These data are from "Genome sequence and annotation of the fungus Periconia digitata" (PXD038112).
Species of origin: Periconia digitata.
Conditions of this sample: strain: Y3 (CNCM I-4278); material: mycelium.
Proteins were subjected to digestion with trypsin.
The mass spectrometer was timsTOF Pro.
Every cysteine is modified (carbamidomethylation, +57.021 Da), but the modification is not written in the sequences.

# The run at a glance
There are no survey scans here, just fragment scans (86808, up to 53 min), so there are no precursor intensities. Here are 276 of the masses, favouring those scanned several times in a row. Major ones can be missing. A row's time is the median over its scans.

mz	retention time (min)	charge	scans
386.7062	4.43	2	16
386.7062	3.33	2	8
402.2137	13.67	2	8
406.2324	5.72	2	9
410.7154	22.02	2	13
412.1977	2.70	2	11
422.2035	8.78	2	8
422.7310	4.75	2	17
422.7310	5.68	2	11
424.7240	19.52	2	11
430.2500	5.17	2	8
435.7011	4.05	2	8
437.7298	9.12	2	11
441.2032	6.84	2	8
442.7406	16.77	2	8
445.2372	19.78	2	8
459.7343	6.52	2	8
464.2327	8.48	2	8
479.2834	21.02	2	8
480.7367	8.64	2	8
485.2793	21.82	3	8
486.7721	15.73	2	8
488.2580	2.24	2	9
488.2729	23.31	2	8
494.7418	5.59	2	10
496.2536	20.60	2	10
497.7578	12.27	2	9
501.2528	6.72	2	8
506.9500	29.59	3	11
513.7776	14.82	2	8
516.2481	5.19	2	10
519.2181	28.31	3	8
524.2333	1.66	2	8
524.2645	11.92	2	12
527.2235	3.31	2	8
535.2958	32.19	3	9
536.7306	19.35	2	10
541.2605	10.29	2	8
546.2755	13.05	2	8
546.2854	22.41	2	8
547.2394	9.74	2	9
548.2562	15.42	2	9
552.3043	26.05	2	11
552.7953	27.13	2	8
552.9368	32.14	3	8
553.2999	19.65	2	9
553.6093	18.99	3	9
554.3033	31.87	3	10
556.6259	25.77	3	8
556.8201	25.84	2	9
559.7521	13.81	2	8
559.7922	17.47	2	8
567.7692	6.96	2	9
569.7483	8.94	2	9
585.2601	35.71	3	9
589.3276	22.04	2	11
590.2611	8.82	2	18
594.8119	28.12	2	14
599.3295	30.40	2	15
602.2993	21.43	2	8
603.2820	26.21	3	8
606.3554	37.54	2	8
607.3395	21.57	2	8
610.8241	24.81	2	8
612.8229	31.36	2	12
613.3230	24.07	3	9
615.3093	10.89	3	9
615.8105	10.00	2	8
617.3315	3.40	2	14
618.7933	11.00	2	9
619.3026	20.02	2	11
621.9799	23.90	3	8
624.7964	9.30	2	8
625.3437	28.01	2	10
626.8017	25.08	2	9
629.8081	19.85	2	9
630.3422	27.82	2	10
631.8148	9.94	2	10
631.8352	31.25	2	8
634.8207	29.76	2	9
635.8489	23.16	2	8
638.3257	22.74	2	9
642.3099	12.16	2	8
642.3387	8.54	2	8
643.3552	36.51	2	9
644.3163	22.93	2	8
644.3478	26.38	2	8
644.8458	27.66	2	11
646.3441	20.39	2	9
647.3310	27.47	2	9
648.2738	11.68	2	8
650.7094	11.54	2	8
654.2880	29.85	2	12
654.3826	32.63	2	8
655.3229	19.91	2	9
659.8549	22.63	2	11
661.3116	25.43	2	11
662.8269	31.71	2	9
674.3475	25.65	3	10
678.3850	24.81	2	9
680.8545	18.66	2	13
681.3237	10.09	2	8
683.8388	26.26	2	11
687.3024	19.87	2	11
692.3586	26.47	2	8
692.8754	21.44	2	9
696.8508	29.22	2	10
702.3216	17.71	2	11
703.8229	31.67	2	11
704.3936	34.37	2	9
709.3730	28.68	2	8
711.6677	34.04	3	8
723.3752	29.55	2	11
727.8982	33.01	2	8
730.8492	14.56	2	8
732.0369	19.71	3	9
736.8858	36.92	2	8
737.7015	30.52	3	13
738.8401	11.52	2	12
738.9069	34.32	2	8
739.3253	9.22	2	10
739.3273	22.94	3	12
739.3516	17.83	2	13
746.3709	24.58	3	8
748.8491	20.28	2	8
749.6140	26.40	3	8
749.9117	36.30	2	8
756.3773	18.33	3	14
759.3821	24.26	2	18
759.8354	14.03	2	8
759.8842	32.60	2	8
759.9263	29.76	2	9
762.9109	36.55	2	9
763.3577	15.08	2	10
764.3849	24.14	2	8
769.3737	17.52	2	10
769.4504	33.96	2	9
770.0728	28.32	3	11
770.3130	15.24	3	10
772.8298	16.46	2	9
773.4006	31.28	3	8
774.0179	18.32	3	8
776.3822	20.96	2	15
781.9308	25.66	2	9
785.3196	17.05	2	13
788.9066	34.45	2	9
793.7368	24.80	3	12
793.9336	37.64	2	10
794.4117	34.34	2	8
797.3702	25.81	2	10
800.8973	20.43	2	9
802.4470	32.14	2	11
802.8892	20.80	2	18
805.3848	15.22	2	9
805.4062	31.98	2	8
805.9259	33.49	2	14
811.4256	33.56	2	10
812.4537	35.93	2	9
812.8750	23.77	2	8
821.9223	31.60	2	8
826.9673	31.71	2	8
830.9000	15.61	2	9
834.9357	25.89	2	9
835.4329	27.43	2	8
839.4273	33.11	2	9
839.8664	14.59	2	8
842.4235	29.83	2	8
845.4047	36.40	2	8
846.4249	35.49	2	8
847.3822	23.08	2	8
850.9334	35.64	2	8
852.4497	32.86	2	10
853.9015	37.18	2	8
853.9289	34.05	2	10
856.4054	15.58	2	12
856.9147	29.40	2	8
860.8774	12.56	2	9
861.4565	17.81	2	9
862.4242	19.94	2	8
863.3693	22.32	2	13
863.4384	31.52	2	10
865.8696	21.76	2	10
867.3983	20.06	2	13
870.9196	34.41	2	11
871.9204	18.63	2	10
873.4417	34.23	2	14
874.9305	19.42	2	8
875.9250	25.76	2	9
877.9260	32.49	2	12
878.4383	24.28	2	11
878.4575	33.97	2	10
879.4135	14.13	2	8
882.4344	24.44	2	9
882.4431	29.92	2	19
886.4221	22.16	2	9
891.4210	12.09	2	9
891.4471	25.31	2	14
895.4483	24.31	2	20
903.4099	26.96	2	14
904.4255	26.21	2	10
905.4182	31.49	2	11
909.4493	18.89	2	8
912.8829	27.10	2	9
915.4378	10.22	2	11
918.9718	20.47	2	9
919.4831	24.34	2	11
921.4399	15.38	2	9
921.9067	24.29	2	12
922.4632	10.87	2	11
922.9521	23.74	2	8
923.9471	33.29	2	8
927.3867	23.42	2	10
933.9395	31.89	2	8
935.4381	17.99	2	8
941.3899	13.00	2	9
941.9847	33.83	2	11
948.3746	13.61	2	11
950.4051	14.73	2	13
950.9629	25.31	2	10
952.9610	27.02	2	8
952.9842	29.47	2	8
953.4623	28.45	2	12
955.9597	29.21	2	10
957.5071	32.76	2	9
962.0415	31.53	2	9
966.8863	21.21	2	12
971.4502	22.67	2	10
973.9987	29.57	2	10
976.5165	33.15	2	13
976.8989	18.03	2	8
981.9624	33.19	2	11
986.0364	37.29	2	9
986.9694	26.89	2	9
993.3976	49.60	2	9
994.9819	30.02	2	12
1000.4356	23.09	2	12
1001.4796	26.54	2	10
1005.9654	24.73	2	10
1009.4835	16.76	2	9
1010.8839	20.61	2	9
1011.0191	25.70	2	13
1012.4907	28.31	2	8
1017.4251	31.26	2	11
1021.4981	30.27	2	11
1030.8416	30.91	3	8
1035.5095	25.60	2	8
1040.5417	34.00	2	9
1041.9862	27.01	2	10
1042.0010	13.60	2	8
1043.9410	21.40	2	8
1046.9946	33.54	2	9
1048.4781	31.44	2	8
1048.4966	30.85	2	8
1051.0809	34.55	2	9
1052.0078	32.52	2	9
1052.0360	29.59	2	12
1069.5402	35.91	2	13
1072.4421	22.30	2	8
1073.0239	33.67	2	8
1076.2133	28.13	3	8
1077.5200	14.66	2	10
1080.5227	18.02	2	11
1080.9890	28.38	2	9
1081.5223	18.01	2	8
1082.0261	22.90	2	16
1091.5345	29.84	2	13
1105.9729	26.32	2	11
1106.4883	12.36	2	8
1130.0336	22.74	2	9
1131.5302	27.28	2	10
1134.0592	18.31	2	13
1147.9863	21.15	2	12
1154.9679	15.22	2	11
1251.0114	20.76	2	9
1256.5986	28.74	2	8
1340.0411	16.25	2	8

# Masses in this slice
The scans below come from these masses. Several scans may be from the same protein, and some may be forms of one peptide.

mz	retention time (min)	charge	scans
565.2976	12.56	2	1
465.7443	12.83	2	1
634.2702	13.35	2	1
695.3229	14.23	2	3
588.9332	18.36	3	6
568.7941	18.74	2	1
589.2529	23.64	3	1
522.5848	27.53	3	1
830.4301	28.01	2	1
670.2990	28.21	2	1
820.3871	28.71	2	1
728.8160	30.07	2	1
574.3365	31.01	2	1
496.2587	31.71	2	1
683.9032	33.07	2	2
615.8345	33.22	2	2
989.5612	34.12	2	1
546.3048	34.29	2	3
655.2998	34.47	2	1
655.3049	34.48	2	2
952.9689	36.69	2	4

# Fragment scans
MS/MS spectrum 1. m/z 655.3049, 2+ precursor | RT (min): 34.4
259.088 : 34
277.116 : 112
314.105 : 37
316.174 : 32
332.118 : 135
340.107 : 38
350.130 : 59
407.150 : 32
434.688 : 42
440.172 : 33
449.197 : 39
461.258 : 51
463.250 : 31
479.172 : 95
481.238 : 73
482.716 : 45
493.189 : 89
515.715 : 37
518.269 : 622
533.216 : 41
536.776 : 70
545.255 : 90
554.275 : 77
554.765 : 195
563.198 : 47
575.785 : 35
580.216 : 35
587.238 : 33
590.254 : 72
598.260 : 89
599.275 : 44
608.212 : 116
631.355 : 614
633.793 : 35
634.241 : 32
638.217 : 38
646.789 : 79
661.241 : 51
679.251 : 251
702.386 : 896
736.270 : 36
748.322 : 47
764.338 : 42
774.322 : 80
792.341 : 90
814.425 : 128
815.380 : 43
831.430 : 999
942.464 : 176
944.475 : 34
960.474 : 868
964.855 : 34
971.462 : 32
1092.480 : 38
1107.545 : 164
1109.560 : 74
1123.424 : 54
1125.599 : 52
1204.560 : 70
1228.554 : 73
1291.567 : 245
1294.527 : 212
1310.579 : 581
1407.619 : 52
Call: DSFEEALGGWAK - 99%
From: Acetyl-CoA carboxylase (PDIGIT_LOCUS14236, A0A9W4UQD9)
Matched peaks: int(FE) at 277.116, y6(2+) at 316.174, b3-18 at 332.118, b3 at 350.130, y4 at 461.258, b4 at 479.172, int(SFEE) at 493.189, y5 at 518.269, y10(2+) at 554.275, b5 at 608.212, y6 at 631.355, parent-17(2+) at 646.789, b6-18 at 661.241, b6 at 679.251, y7 at 702.386, a7 at 764.338, b7-18 at 774.322, b7 at 792.341, y8-17 at 814.425, y8 at 831.430, y9-18 at 942.464, y9 at 960.474, b10 at 1092.480, y10 at 1107.545

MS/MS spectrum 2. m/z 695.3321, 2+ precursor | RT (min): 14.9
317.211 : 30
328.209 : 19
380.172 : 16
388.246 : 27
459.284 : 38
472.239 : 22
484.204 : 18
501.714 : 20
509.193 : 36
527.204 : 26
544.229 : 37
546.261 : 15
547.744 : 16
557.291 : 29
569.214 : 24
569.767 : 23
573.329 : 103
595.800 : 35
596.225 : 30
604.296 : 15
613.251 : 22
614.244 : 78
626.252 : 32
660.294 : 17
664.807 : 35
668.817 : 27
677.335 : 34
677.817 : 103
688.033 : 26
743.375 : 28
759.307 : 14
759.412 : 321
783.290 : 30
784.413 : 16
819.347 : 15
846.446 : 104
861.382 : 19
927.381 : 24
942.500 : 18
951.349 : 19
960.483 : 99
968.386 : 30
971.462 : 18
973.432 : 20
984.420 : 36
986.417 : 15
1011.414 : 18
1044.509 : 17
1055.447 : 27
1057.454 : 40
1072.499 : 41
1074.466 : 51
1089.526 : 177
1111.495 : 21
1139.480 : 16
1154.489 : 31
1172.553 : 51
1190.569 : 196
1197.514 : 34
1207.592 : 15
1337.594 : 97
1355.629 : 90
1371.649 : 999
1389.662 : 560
Call: QATENSWNAAVAK - 99%
From: Acetyl-CoA carboxylase (PDIGIT_LOCUS14236, A0A9W4UQD9)
Matched peaks: y3 at 317.211, y4 at 388.246, y5 at 459.284, y9-17(2+) at 472.239, b5-17 at 527.204, b5 at 544.229, y6 at 573.329, y11(2+) at 595.800, b6-18 at 613.251, b6-17 at 614.244, y7 at 759.412, y8 at 846.446, y9 at 960.483, b9-18 at 984.420, b10-18 at 1055.447, y10-17 at 1072.499, y10 at 1089.526, b11 at 1172.553, y11 at 1190.569, parent at 1389.662

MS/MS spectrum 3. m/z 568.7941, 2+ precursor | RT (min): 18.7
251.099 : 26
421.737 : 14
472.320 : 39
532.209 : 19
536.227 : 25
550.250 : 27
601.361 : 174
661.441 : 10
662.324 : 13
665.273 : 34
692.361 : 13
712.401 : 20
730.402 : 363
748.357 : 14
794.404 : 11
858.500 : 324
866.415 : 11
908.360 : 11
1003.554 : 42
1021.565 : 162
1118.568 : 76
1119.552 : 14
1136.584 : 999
Call: DYKEELLAR - 99%
From: Acetyl-CoA carboxylase (PDIGIT_LOCUS14236, A0A9W4UQD9)
Matched peaks: a2 at 251.099, y4 at 472.320, b4 at 536.227, int(YKEE) at 550.250, y5 at 601.361, b5 at 665.273, y6-18 at 712.401, y6 at 730.402, y7 at 858.500, y8-18 at 1003.554, y8 at 1021.565, parent at 1136.584

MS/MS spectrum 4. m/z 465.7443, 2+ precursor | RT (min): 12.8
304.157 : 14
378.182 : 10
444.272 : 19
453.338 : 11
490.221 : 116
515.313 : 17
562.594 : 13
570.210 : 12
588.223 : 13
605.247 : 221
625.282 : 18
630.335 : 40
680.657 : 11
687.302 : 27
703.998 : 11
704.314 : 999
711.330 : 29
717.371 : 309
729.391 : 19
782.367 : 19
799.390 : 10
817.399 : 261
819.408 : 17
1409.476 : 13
Call: IIVDGEER - 99%
From: Acetyl-CoA carboxylase (PDIGIT_LOCUS14236, A0A9W4UQD9)
Matched peaks: y2 at 304.157, y4 at 490.221, y5-17 at 588.223, y5 at 605.247, y6 at 704.314, y7-18 at 799.390, y7 at 817.399

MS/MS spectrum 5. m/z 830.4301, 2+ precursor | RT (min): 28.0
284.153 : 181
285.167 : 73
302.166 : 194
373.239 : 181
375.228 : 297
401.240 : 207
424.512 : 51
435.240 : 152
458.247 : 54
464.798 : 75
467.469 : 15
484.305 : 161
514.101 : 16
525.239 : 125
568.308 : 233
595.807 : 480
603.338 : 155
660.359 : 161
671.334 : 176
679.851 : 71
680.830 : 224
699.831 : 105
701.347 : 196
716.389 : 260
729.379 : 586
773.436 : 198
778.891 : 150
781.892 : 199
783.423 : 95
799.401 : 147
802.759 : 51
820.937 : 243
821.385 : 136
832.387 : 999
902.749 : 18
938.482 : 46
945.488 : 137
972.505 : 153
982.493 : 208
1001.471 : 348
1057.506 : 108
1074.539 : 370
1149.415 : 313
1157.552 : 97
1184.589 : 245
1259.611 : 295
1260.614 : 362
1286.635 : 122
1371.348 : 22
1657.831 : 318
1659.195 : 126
Call: TTVVGQEDGLGVESLR - 99%
From: Acetyl-CoA carboxylase (PDIGIT_LOCUS14236, A0A9W4UQD9)
Matched peaks: b3-18 at 284.153, b3 at 302.166, a4 at 373.239, y3 at 375.228, b4 at 401.240, b6-18 at 568.308, y5 at 603.338, y6 at 660.359, y13-17(2+) at 671.334, y13(2+) at 679.851, y14(2+) at 729.379, y7 at 773.436, y9 at 945.488, b10-18 at 982.493, b11 at 1057.506, y10 at 1074.539, y11-18 at 1184.589, y12 at 1259.611, y12 isotope at 1260.614

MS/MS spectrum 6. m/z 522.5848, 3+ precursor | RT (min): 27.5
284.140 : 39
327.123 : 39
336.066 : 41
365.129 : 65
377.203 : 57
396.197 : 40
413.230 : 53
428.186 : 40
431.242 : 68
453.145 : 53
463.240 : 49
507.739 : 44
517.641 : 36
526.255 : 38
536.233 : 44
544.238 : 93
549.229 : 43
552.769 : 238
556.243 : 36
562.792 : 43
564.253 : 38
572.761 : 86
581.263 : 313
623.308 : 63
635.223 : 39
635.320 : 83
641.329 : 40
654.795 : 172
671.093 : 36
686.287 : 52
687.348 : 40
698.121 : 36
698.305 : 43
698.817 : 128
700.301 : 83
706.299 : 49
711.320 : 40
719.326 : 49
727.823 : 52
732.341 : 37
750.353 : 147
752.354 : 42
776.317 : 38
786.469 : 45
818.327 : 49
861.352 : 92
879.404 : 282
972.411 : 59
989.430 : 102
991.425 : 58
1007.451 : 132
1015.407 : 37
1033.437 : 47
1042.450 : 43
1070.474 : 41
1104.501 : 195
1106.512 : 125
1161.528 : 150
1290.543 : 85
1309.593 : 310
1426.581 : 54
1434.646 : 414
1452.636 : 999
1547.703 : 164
Call: IGSFGPQEDGFFHK - 99%
From: Acetyl-CoA carboxylase (PDIGIT_LOCUS14236, A0A9W4UQD9)
Matched peaks: y3-18 at 413.230, y3 at 431.242, y9-17(2+) at 544.238, y9(2+) at 552.769, y10-17(2+) at 572.761, y10(2+) at 581.263, y5 at 635.320, y11(2+) at 654.795, b7 at 687.348, y12(2+) at 698.305, y6-18 at 732.341, y6 at 750.353, y7 at 879.404, y8-18 at 989.430, y8 at 1007.451, y9 at 1104.501, y10 at 1161.528, y13-18 at 1434.646, y13 at 1452.636

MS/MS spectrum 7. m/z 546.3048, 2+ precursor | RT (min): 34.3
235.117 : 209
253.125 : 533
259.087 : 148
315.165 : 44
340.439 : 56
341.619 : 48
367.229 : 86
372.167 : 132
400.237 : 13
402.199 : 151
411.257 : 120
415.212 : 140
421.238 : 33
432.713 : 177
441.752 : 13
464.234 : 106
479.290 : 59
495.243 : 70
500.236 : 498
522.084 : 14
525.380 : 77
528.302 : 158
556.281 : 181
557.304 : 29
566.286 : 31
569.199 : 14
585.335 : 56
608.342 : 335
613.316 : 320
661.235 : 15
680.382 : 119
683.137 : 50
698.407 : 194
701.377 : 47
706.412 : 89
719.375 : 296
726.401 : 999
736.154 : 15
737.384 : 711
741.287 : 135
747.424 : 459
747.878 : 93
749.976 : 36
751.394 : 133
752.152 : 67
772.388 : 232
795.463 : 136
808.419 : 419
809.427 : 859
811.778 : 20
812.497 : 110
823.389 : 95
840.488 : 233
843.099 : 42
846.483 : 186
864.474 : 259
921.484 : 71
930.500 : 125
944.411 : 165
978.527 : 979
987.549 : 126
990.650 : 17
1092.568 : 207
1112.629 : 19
Call: IGLAEELIPH - 99%
From: Acetyl-CoA carboxylase (PDIGIT_LOCUS14236, A0A9W4UQD9)
Matched peaks: y2-18 at 235.117, y2 at 253.125, y4 at 479.290, y5 at 608.342, b6 at 613.316, a7 at 698.407, y6-18 at 719.375, b7 at 726.401, y6 at 737.384, y7 at 808.419, y9 at 978.527

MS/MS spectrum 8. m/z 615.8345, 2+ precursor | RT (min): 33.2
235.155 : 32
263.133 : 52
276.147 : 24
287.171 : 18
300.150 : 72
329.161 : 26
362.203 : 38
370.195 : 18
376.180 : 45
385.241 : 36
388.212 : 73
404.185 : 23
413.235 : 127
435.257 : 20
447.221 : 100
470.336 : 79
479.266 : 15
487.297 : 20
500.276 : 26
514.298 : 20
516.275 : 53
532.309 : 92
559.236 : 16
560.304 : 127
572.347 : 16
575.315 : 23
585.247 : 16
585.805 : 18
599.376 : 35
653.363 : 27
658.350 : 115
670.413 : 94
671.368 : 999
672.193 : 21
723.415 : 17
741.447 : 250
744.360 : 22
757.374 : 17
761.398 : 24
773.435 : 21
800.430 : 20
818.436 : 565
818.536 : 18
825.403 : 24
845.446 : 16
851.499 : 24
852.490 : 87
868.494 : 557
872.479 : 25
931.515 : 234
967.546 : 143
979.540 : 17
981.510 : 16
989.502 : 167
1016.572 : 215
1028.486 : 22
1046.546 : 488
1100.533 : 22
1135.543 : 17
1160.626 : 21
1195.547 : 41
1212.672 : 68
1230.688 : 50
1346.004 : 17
Call: ALDLFPSVGPSK - 99%
From: Acetyl-CoA carboxylase (PDIGIT_LOCUS14236, A0A9W4UQD9)
Matched peaks: b3 at 300.150, a4 at 385.241, y4 at 388.212, b4 at 413.235, a5 at 532.309, b5 at 560.304, y7-18 at 653.363, y7 at 671.368, y8-18 at 800.430, y8 at 818.436, y9 at 931.515, b10-18 at 979.540, y10 at 1046.546

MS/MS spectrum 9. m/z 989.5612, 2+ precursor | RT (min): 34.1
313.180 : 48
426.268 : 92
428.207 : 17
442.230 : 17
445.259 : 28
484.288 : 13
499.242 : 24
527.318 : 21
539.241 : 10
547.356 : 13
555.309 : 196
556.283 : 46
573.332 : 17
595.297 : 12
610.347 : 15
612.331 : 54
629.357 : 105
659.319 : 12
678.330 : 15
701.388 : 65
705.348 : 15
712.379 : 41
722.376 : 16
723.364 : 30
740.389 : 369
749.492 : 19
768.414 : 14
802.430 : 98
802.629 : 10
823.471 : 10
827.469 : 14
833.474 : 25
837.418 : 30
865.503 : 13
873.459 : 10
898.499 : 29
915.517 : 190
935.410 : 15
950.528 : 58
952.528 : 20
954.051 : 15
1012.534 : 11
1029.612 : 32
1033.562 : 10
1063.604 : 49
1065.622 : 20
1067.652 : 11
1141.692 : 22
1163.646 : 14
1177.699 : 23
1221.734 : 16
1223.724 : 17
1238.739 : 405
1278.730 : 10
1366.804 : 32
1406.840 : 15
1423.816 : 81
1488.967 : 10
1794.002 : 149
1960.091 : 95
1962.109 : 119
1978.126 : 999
Call: AIQIEGQPIILTGAQAINK - 99%
From: Acetyl-CoA carboxylase (PDIGIT_LOCUS14236, A0A9W4UQD9)
Matched peaks: b4 at 426.268, a5 at 527.318, b5 at 555.309, y5 at 573.332, b6 at 612.331, y7 at 701.388, b7-18 at 722.376, b7-17 at 723.364, b7 at 740.389, y15-17(2+) at 768.414, y8 at 802.430, y16(2+) at 833.474, y9-17 at 898.499, y9 at 915.517, b9 at 950.528, y18(2+) at 954.051, b10 at 1063.604, y11 at 1141.692, y12 at 1238.739, y13 at 1366.804, y14 at 1423.816, y17 at 1794.002, parent at 1978.126

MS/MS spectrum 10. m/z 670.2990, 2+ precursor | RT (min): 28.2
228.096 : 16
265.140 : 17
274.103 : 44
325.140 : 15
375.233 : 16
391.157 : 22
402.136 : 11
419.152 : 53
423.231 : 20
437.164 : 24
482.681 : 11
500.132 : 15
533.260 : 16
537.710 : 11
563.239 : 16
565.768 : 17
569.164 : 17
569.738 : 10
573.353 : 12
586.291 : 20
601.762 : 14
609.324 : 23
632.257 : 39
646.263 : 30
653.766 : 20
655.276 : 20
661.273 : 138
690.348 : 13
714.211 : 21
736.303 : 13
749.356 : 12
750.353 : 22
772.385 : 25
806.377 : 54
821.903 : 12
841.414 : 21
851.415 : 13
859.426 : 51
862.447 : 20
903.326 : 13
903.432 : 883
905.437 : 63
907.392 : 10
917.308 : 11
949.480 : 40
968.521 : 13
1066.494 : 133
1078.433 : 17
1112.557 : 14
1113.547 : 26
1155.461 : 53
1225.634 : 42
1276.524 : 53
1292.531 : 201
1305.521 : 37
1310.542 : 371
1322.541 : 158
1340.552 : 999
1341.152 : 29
Call: DGTYPGYYTFR - 99%
From: Acetyl-CoA carboxylase (PDIGIT_LOCUS14236, A0A9W4UQD9)
Matched peaks: b3 at 274.103, b4-18 at 419.152, y3 at 423.231, b4 at 437.164, y4 at 586.291, y5 at 749.356, y6 at 806.377, y7 at 903.432, y8 at 1066.494

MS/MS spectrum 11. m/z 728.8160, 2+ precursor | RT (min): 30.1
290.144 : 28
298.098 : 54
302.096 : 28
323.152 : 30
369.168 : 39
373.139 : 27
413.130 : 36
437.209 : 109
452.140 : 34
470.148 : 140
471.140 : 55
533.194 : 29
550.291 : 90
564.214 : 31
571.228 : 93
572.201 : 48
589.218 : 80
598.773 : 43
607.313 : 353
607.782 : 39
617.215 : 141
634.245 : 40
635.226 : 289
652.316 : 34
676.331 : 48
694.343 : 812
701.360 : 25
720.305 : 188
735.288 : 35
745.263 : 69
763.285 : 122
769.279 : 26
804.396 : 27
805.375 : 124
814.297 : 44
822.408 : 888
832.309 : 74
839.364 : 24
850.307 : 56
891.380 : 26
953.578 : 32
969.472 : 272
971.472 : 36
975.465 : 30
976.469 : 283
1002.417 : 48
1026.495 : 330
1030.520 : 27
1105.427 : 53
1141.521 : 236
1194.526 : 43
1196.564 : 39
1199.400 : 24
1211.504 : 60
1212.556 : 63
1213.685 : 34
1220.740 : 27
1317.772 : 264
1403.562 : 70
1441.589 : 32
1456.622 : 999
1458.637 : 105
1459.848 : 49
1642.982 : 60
Call: EDADGFQSGLFDR - 99%
From: Acetyl-CoA carboxylase (PDIGIT_LOCUS14236, A0A9W4UQD9)
Matched peaks: y2 at 290.144, b3-18 at 298.098, int(DAD) at 302.096, b4-18 at 413.130, y3 at 437.209, b5-18 at 470.148, y4 at 550.291, y5 at 607.313, b6-18 at 617.215, b6 at 635.226, y6-18 at 676.331, y6 at 694.343, parent-17(2+) at 720.305, a7 at 735.288, b7 at 763.285, y7-18 at 804.396, y7-17 at 805.375, y7 at 822.408, b8-18 at 832.309, b8 at 850.307, y8 at 969.472, b10-18 at 1002.417, y9 at 1026.495, y10 at 1141.521, y11 at 1212.556, parent at 1456.622

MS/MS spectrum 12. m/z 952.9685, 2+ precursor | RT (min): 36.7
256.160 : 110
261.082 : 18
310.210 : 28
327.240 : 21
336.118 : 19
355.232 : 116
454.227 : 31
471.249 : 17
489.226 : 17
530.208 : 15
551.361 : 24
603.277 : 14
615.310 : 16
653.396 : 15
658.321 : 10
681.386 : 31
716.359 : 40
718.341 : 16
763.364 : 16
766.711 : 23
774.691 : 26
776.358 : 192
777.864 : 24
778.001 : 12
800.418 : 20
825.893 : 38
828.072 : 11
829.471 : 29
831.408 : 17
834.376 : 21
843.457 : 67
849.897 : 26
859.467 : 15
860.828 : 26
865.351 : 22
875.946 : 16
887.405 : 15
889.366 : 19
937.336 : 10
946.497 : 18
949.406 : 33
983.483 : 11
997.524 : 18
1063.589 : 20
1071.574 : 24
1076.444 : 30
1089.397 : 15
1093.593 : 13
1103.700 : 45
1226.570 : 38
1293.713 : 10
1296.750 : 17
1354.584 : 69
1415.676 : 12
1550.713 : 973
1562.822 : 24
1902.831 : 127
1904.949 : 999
Call: GVVVPVEYLDDADESLGK - 90%
From: Acetyl-CoA carboxylase (PDIGIT_LOCUS14236, A0A9W4UQD9)
Matched peaks: b3 at 256.160, a4 at 327.240, b4 at 355.232, b6 at 551.361, y8 at 834.376, b8 at 843.457, y9 at 949.406, b10 at 1071.574, y12 at 1354.584, y14 at 1550.713, parent at 1904.949

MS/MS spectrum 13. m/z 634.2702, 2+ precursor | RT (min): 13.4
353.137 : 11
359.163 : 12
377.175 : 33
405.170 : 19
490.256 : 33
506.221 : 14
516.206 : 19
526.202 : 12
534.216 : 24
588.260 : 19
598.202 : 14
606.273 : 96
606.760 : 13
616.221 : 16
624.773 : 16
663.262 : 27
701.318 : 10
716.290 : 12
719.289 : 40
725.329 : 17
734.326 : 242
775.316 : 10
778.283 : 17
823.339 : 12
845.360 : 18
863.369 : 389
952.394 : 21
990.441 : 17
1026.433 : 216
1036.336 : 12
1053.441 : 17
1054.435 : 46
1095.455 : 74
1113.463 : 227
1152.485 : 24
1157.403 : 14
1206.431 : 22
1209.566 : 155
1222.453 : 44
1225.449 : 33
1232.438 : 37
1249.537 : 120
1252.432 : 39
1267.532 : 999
Call: GPSYEEDDSIR - 99%
From: Acetyl-CoA carboxylase (PDIGIT_LOCUS14236, A0A9W4UQD9)
Matched peaks: b4 at 405.170, y4 at 490.256, a5 at 506.221, b5-18 at 516.206, b5 at 534.216, y5-17 at 588.260, b6 at 663.262, y6 at 734.326, b7 at 778.283, y7-18 at 845.360, y7 at 863.369, y8 at 1026.433, y9-18 at 1095.455, y9 at 1113.463, parent at 1267.532

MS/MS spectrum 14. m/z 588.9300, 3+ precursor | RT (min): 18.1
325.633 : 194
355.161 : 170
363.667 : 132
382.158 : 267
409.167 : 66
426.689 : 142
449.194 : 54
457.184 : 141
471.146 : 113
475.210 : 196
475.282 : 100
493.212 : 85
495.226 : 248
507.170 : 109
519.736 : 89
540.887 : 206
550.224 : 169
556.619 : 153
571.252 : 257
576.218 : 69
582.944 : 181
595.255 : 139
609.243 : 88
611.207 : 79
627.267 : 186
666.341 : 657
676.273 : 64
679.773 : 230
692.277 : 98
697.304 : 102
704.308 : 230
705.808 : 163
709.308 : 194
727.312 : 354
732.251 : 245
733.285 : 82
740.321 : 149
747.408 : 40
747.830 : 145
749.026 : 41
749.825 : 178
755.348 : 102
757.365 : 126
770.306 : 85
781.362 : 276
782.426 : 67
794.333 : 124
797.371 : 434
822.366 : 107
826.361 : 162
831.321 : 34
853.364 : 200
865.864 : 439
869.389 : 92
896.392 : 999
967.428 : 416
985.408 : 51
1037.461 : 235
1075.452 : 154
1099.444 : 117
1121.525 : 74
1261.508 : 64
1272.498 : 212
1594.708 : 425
Call: NGVSHMTAADDFEGVSK - 99%
From: Acetyl-CoA carboxylase (PDIGIT_LOCUS14236, A0A9W4UQD9)
Matched peaks: b9-17(2+) at 426.689, int(SHMT) at 457.184, y9-18(2+) at 475.210, b5 at 495.226, int(DDFE) at 507.170, y10(2+) at 519.736, b11(2+) at 550.224, b6-17 at 609.243, y12-17(2+) at 627.267, y6 at 666.341, y13(2+) at 704.308, b7-18 at 709.308, b7 at 727.312, y14(2+) at 747.830, y7 at 781.362, b9 at 869.389, y8 at 896.392, y9 at 967.428, b11 at 1099.444

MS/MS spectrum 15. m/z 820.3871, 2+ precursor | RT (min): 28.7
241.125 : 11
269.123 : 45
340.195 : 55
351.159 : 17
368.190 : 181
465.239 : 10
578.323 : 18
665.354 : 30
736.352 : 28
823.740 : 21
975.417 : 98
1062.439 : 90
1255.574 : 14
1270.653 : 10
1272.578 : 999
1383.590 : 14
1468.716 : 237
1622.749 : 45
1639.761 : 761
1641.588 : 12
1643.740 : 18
Call: GNPVPISPTADDWDR - 90%
From: Acetyl-CoA carboxylase (PDIGIT_LOCUS14236, A0A9W4UQD9)
Matched peaks: a3 at 241.125, b3 at 269.123, a4 at 340.195, b4-17 at 351.159, b4 at 368.190, b5 at 465.239, b6 at 578.323, b7 at 665.354, y8 at 975.417, y9 at 1062.439, y11-17 at 1255.574, y11 at 1272.578, y13 at 1468.716, parent at 1639.761

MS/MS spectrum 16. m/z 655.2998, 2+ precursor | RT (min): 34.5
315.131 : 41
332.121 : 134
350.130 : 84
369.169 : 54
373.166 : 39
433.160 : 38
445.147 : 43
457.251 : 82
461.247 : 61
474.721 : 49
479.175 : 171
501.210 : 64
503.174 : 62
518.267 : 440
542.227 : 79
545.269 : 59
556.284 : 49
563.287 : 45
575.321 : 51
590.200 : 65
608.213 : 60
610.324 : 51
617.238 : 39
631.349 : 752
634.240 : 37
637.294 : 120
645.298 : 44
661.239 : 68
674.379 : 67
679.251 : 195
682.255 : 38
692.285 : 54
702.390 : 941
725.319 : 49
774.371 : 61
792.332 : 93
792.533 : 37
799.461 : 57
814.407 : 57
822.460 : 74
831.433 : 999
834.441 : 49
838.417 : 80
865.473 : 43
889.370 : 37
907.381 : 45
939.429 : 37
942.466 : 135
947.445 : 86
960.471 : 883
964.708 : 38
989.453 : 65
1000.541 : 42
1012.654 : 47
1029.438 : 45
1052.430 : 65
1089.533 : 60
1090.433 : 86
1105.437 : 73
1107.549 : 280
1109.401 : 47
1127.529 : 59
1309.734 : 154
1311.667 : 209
The same precursor as scan 1 and at about the same time. Shared peaks include scan 1's b7, y4, y5, y6, y7, y8, y9 and y10.
Call: DSFEEALGGWAK - 99%
From: Acetyl-CoA carboxylase (PDIGIT_LOCUS14236, A0A9W4UQD9)
Matched peaks: b3-18 at 332.121, b3 at 350.130, y4 at 461.247, b4 at 479.175, y5 at 518.267, y10-18(2+) at 545.269, b5-18 at 590.200, b5 at 608.213, y6 at 631.349, b6-18 at 661.239, b6 at 679.251, y7 at 702.390, b7 at 792.332, y8-17 at 814.407, y8 at 831.433, y9-18 at 942.466, y9 at 960.471, y10-18 at 1089.533, y10 at 1107.549

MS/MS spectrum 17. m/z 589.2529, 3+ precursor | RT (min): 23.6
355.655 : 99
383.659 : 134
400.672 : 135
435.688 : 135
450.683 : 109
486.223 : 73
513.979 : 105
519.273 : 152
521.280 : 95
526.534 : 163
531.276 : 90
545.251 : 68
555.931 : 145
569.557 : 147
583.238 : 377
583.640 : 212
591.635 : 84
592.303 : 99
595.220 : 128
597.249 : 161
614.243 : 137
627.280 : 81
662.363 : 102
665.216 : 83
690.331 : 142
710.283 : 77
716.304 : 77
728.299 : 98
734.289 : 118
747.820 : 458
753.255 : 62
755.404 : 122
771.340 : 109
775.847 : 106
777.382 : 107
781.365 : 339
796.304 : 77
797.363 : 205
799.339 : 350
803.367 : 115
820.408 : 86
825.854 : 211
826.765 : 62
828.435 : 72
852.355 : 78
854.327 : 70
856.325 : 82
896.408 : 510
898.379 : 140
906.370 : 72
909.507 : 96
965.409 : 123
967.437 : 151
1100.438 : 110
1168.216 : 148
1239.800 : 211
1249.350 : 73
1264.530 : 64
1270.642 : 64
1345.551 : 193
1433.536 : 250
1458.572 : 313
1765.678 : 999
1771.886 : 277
Compared with scan 14, this peptide measures about 0.97 Da heavier. Recurring here: that scan's y7, y8, y9 and y14(2+).
Call: N(deam)GVSHMTAADDFEGVSK - 95%
From: Acetyl-CoA carboxylase (PDIGIT_LOCUS14236, A0A9W4UQD9)
Matched peaks: b7-18(2+) at 355.655, b9(2+) at 435.688, y5 at 519.273, y12-17(2+) at 627.280, b7-18 at 710.283, b7 at 728.299, y14(2+) at 747.820, a8 at 771.340, y7 at 781.365, y15(2+) at 797.363, b8 at 799.339, y16(2+) at 825.854, b9-18 at 852.355, y8 at 896.408, y9 at 967.437, b11 at 1100.438, b14 at 1433.536

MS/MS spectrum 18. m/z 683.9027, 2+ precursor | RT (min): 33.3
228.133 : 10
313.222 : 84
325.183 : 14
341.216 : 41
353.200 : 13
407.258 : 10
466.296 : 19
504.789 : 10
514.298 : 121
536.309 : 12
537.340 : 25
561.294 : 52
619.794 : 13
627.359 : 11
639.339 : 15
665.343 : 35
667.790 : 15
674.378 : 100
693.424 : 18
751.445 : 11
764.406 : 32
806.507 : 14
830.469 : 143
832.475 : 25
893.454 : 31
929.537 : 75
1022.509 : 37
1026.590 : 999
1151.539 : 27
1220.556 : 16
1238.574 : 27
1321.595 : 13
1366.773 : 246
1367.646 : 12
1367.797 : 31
Call: LGGIPVGVIGVETR - 99%
From: Acetyl-CoA carboxylase (PDIGIT_LOCUS14236, A0A9W4UQD9)
Matched peaks: b3 at 228.133, a4 at 313.222, int(GGIP) at 325.183, b4 at 341.216, int(PVGVI) at 466.296, y10-18(2+) at 504.789, b6 at 537.340, y5 at 561.294, y13(2+) at 627.359, y6 at 674.378, b8 at 693.424, b9 at 806.507, y8 at 830.469, y9 at 929.537, y10 at 1026.590

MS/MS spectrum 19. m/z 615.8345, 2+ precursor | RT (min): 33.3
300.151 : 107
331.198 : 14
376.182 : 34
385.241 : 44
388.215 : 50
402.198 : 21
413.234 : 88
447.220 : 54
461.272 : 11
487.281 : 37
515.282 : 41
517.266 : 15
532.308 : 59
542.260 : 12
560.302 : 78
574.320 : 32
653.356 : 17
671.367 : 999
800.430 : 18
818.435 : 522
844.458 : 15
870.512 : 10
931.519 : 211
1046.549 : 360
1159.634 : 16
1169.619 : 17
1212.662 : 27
The same precursor as scan 8 and at about the same time. Recurring here: that scan's b3, b4, b5, y4, y7, y8, y9 and y10.
Call: ALDLFPSVGPSK - 99%
From: Acetyl-CoA carboxylase (PDIGIT_LOCUS14236, A0A9W4UQD9)
Matched peaks: b3 at 300.151, y3 at 331.198, int(DLF) at 376.182, a4 at 385.241, y4 at 388.215, b4 at 413.234, y5 at 487.281, a5 at 532.308, b5 at 560.302, y6 at 574.320, y7-18 at 653.356, y7 at 671.367, y8-18 at 800.430, y8 at 818.435, y9 at 931.519, y10 at 1046.549, y11 at 1159.634

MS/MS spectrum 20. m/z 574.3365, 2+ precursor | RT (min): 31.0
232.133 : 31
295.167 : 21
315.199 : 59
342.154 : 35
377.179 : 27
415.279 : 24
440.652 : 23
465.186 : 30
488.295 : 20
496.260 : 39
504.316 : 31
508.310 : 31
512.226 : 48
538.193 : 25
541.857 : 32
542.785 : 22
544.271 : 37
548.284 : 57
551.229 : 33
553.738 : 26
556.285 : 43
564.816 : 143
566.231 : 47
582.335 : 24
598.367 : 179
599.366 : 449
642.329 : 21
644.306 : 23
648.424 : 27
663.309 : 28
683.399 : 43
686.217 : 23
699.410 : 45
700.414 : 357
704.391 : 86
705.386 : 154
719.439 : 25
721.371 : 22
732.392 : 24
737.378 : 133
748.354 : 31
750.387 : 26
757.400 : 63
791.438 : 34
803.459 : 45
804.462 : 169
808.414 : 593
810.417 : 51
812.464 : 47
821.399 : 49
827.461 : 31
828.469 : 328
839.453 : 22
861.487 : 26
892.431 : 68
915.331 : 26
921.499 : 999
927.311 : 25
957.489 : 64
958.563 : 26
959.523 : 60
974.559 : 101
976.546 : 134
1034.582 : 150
Call: IIIANDITFK - 99%
From: Acetyl-CoA carboxylase (PDIGIT_LOCUS14236, A0A9W4UQD9)
Matched peaks: y4 at 508.310, y6 at 737.378, y7 at 808.414, y8 at 921.499, y9 at 1034.582

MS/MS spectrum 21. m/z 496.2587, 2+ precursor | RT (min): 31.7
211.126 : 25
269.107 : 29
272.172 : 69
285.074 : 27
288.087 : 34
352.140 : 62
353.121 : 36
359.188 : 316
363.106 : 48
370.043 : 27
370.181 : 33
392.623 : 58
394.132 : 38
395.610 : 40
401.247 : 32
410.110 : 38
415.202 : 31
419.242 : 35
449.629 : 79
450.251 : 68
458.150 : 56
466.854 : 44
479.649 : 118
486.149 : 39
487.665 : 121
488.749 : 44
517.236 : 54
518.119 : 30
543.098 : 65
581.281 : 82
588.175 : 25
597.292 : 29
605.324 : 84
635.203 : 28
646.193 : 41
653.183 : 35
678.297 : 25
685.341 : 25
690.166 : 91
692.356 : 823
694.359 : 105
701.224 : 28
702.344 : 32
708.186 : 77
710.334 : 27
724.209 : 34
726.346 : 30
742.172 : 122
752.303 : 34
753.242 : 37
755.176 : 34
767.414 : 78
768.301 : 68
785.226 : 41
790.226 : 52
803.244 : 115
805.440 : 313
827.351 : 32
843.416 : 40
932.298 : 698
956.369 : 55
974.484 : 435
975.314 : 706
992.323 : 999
Call: WLSFVPDK - 95%
From: Acetyl-CoA carboxylase (PDIGIT_LOCUS14236, A0A9W4UQD9)
Matched peaks: a2 at 272.172, y3 at 359.188, y5 at 605.324, y6 at 692.356, y7 at 805.440

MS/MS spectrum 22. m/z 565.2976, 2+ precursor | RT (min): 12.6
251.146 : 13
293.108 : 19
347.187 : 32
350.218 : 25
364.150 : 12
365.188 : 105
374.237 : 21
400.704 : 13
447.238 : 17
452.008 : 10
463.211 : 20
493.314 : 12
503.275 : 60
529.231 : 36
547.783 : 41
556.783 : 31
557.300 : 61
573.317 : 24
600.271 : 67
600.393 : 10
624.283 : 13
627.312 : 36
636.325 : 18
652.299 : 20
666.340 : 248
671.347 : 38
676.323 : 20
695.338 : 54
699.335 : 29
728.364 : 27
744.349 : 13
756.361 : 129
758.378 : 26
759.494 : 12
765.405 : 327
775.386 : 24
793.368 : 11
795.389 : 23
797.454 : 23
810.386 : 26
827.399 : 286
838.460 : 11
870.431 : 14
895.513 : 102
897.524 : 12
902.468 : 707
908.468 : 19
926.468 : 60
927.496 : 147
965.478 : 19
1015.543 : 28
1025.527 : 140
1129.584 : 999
Call: NIHVYEAVGK - 99%
From: Acetyl-CoA carboxylase (PDIGIT_LOCUS14236, A0A9W4UQD9)
Matched peaks: int(IH) at 251.146, int(YE) at 293.108, b3-18 at 347.187, int(IHV) at 350.218, int(YEA) at 364.150, b3 at 365.188, y4 at 374.237, b4-17 at 447.238, int(VYEA) at 463.211, y5 at 503.275, parent-17(2+) at 556.783, b5 at 627.312, y6 at 666.340, a6 at 728.364, b6 at 756.361, y7 at 765.405, b7-17 at 810.386, b7 at 827.399, y8 at 902.468, b8-18 at 908.468, b8 at 926.468, b9-18 at 965.478, y9 at 1015.543, parent at 1129.584

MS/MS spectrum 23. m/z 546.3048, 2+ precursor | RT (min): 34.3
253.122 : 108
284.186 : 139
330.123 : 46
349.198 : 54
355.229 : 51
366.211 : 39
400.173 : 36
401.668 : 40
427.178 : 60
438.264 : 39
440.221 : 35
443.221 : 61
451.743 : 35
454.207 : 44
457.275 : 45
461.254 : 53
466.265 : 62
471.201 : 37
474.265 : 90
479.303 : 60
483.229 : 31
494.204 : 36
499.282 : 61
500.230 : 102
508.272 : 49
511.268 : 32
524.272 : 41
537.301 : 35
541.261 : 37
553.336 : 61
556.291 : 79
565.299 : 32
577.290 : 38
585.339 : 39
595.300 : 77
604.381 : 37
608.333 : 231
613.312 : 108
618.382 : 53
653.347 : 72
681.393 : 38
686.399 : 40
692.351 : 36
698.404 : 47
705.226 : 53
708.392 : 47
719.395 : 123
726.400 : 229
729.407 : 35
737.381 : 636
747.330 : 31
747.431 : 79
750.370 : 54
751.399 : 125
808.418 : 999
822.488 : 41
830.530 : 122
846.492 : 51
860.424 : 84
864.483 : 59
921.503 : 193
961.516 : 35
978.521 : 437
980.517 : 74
The same precursor as scan 7 and at about the same time. Shared peaks include scan 7's b6, b7, y5, y6, y7 and y9.
Call: IGLAEELIPH - 99%
From: Acetyl-CoA carboxylase (PDIGIT_LOCUS14236, A0A9W4UQD9)
Matched peaks: b4 at 355.229, y3 at 366.211, y8(2+) at 461.254, b5-18 at 466.265, y4 at 479.303, parent-18(2+) at 537.301, b6-18 at 595.300, y5 at 608.333, b6 at 613.312, a7 at 698.404, b7-18 at 708.392, b7 at 726.400, y6 at 737.381, y7 at 808.418, y8 at 921.503, y9 at 978.521

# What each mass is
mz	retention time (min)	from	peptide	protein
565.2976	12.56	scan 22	NIHVYEAVGK	Acetyl-CoA carboxylase (A0A9W4UQD9)
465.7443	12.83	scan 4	IIVDGEER	Acetyl-CoA carboxylase (A0A9W4UQD9)
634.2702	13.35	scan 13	GPSYEEDDSIR	Acetyl-CoA carboxylase (A0A9W4UQD9)
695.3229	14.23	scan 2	QATENSWNAAVAK	Acetyl-CoA carboxylase (A0A9W4UQD9)
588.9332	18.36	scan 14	NGVSHMTAADDFEGVSK	Acetyl-CoA carboxylase (A0A9W4UQD9)
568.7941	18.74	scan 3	DYKEELLAR	Acetyl-CoA carboxylase (A0A9W4UQD9)
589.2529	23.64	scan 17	N(deam)GVSHMTAADDFEGVSK	Acetyl-CoA carboxylase (A0A9W4UQD9)
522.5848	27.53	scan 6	IGSFGPQEDGFFHK	Acetyl-CoA carboxylase (A0A9W4UQD9)
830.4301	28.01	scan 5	TTVVGQEDGLGVESLR	Acetyl-CoA carboxylase (A0A9W4UQD9)
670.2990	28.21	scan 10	DGTYPGYYTFR	Acetyl-CoA carboxylase (A0A9W4UQD9)
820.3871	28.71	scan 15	GNPVPISPTADDWDR	Acetyl-CoA carboxylase (A0A9W4UQD9)
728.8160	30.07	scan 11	EDADGFQSGLFDR	Acetyl-CoA carboxylase (A0A9W4UQD9)
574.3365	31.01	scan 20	IIIANDITFK	Acetyl-CoA carboxylase (A0A9W4UQD9)
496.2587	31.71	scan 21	WLSFVPDK	Acetyl-CoA carboxylase (A0A9W4UQD9)
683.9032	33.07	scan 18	LGGIPVGVIGVETR	Acetyl-CoA carboxylase (A0A9W4UQD9)
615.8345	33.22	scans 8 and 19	ALDLFPSVGPSK	Acetyl-CoA carboxylase (A0A9W4UQD9)
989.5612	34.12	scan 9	AIQIEGQPIILTGAQAINK	Acetyl-CoA carboxylase (A0A9W4UQD9)
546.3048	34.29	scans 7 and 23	IGLAEELIPH	Acetyl-CoA carboxylase (A0A9W4UQD9)
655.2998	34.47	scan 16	DSFEEALGGWAK	Acetyl-CoA carboxylase (A0A9W4UQD9)
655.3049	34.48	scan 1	DSFEEALGGWAK	Acetyl-CoA carboxylase (A0A9W4UQD9)
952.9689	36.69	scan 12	GVVVPVEYLDDADESLGK	Acetyl-CoA carboxylase (A0A9W4UQD9)

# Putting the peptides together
- Scans 1, 2, 3, 4, 5, 6, 7, 8, 9, 10, 11, 12, 13, 14, 15, 16, 17, 18, 19, 20, 21, 22 and 23: 19 peptides of Acetyl-CoA carboxylase (PDIGIT_LOCUS14236, A0A9W4UQD9). These scans cover residues 1187-1216, 1274-1282, 1295-1316, 1345-1354, 1547-1559, 1620-1643, 1666-1675, 1716-1723, 1727-1742, 1782-1800, 1822-1838, 1842-1849, 1851-1865, 1887-1911 and 1920-1933 of its 2280 residues.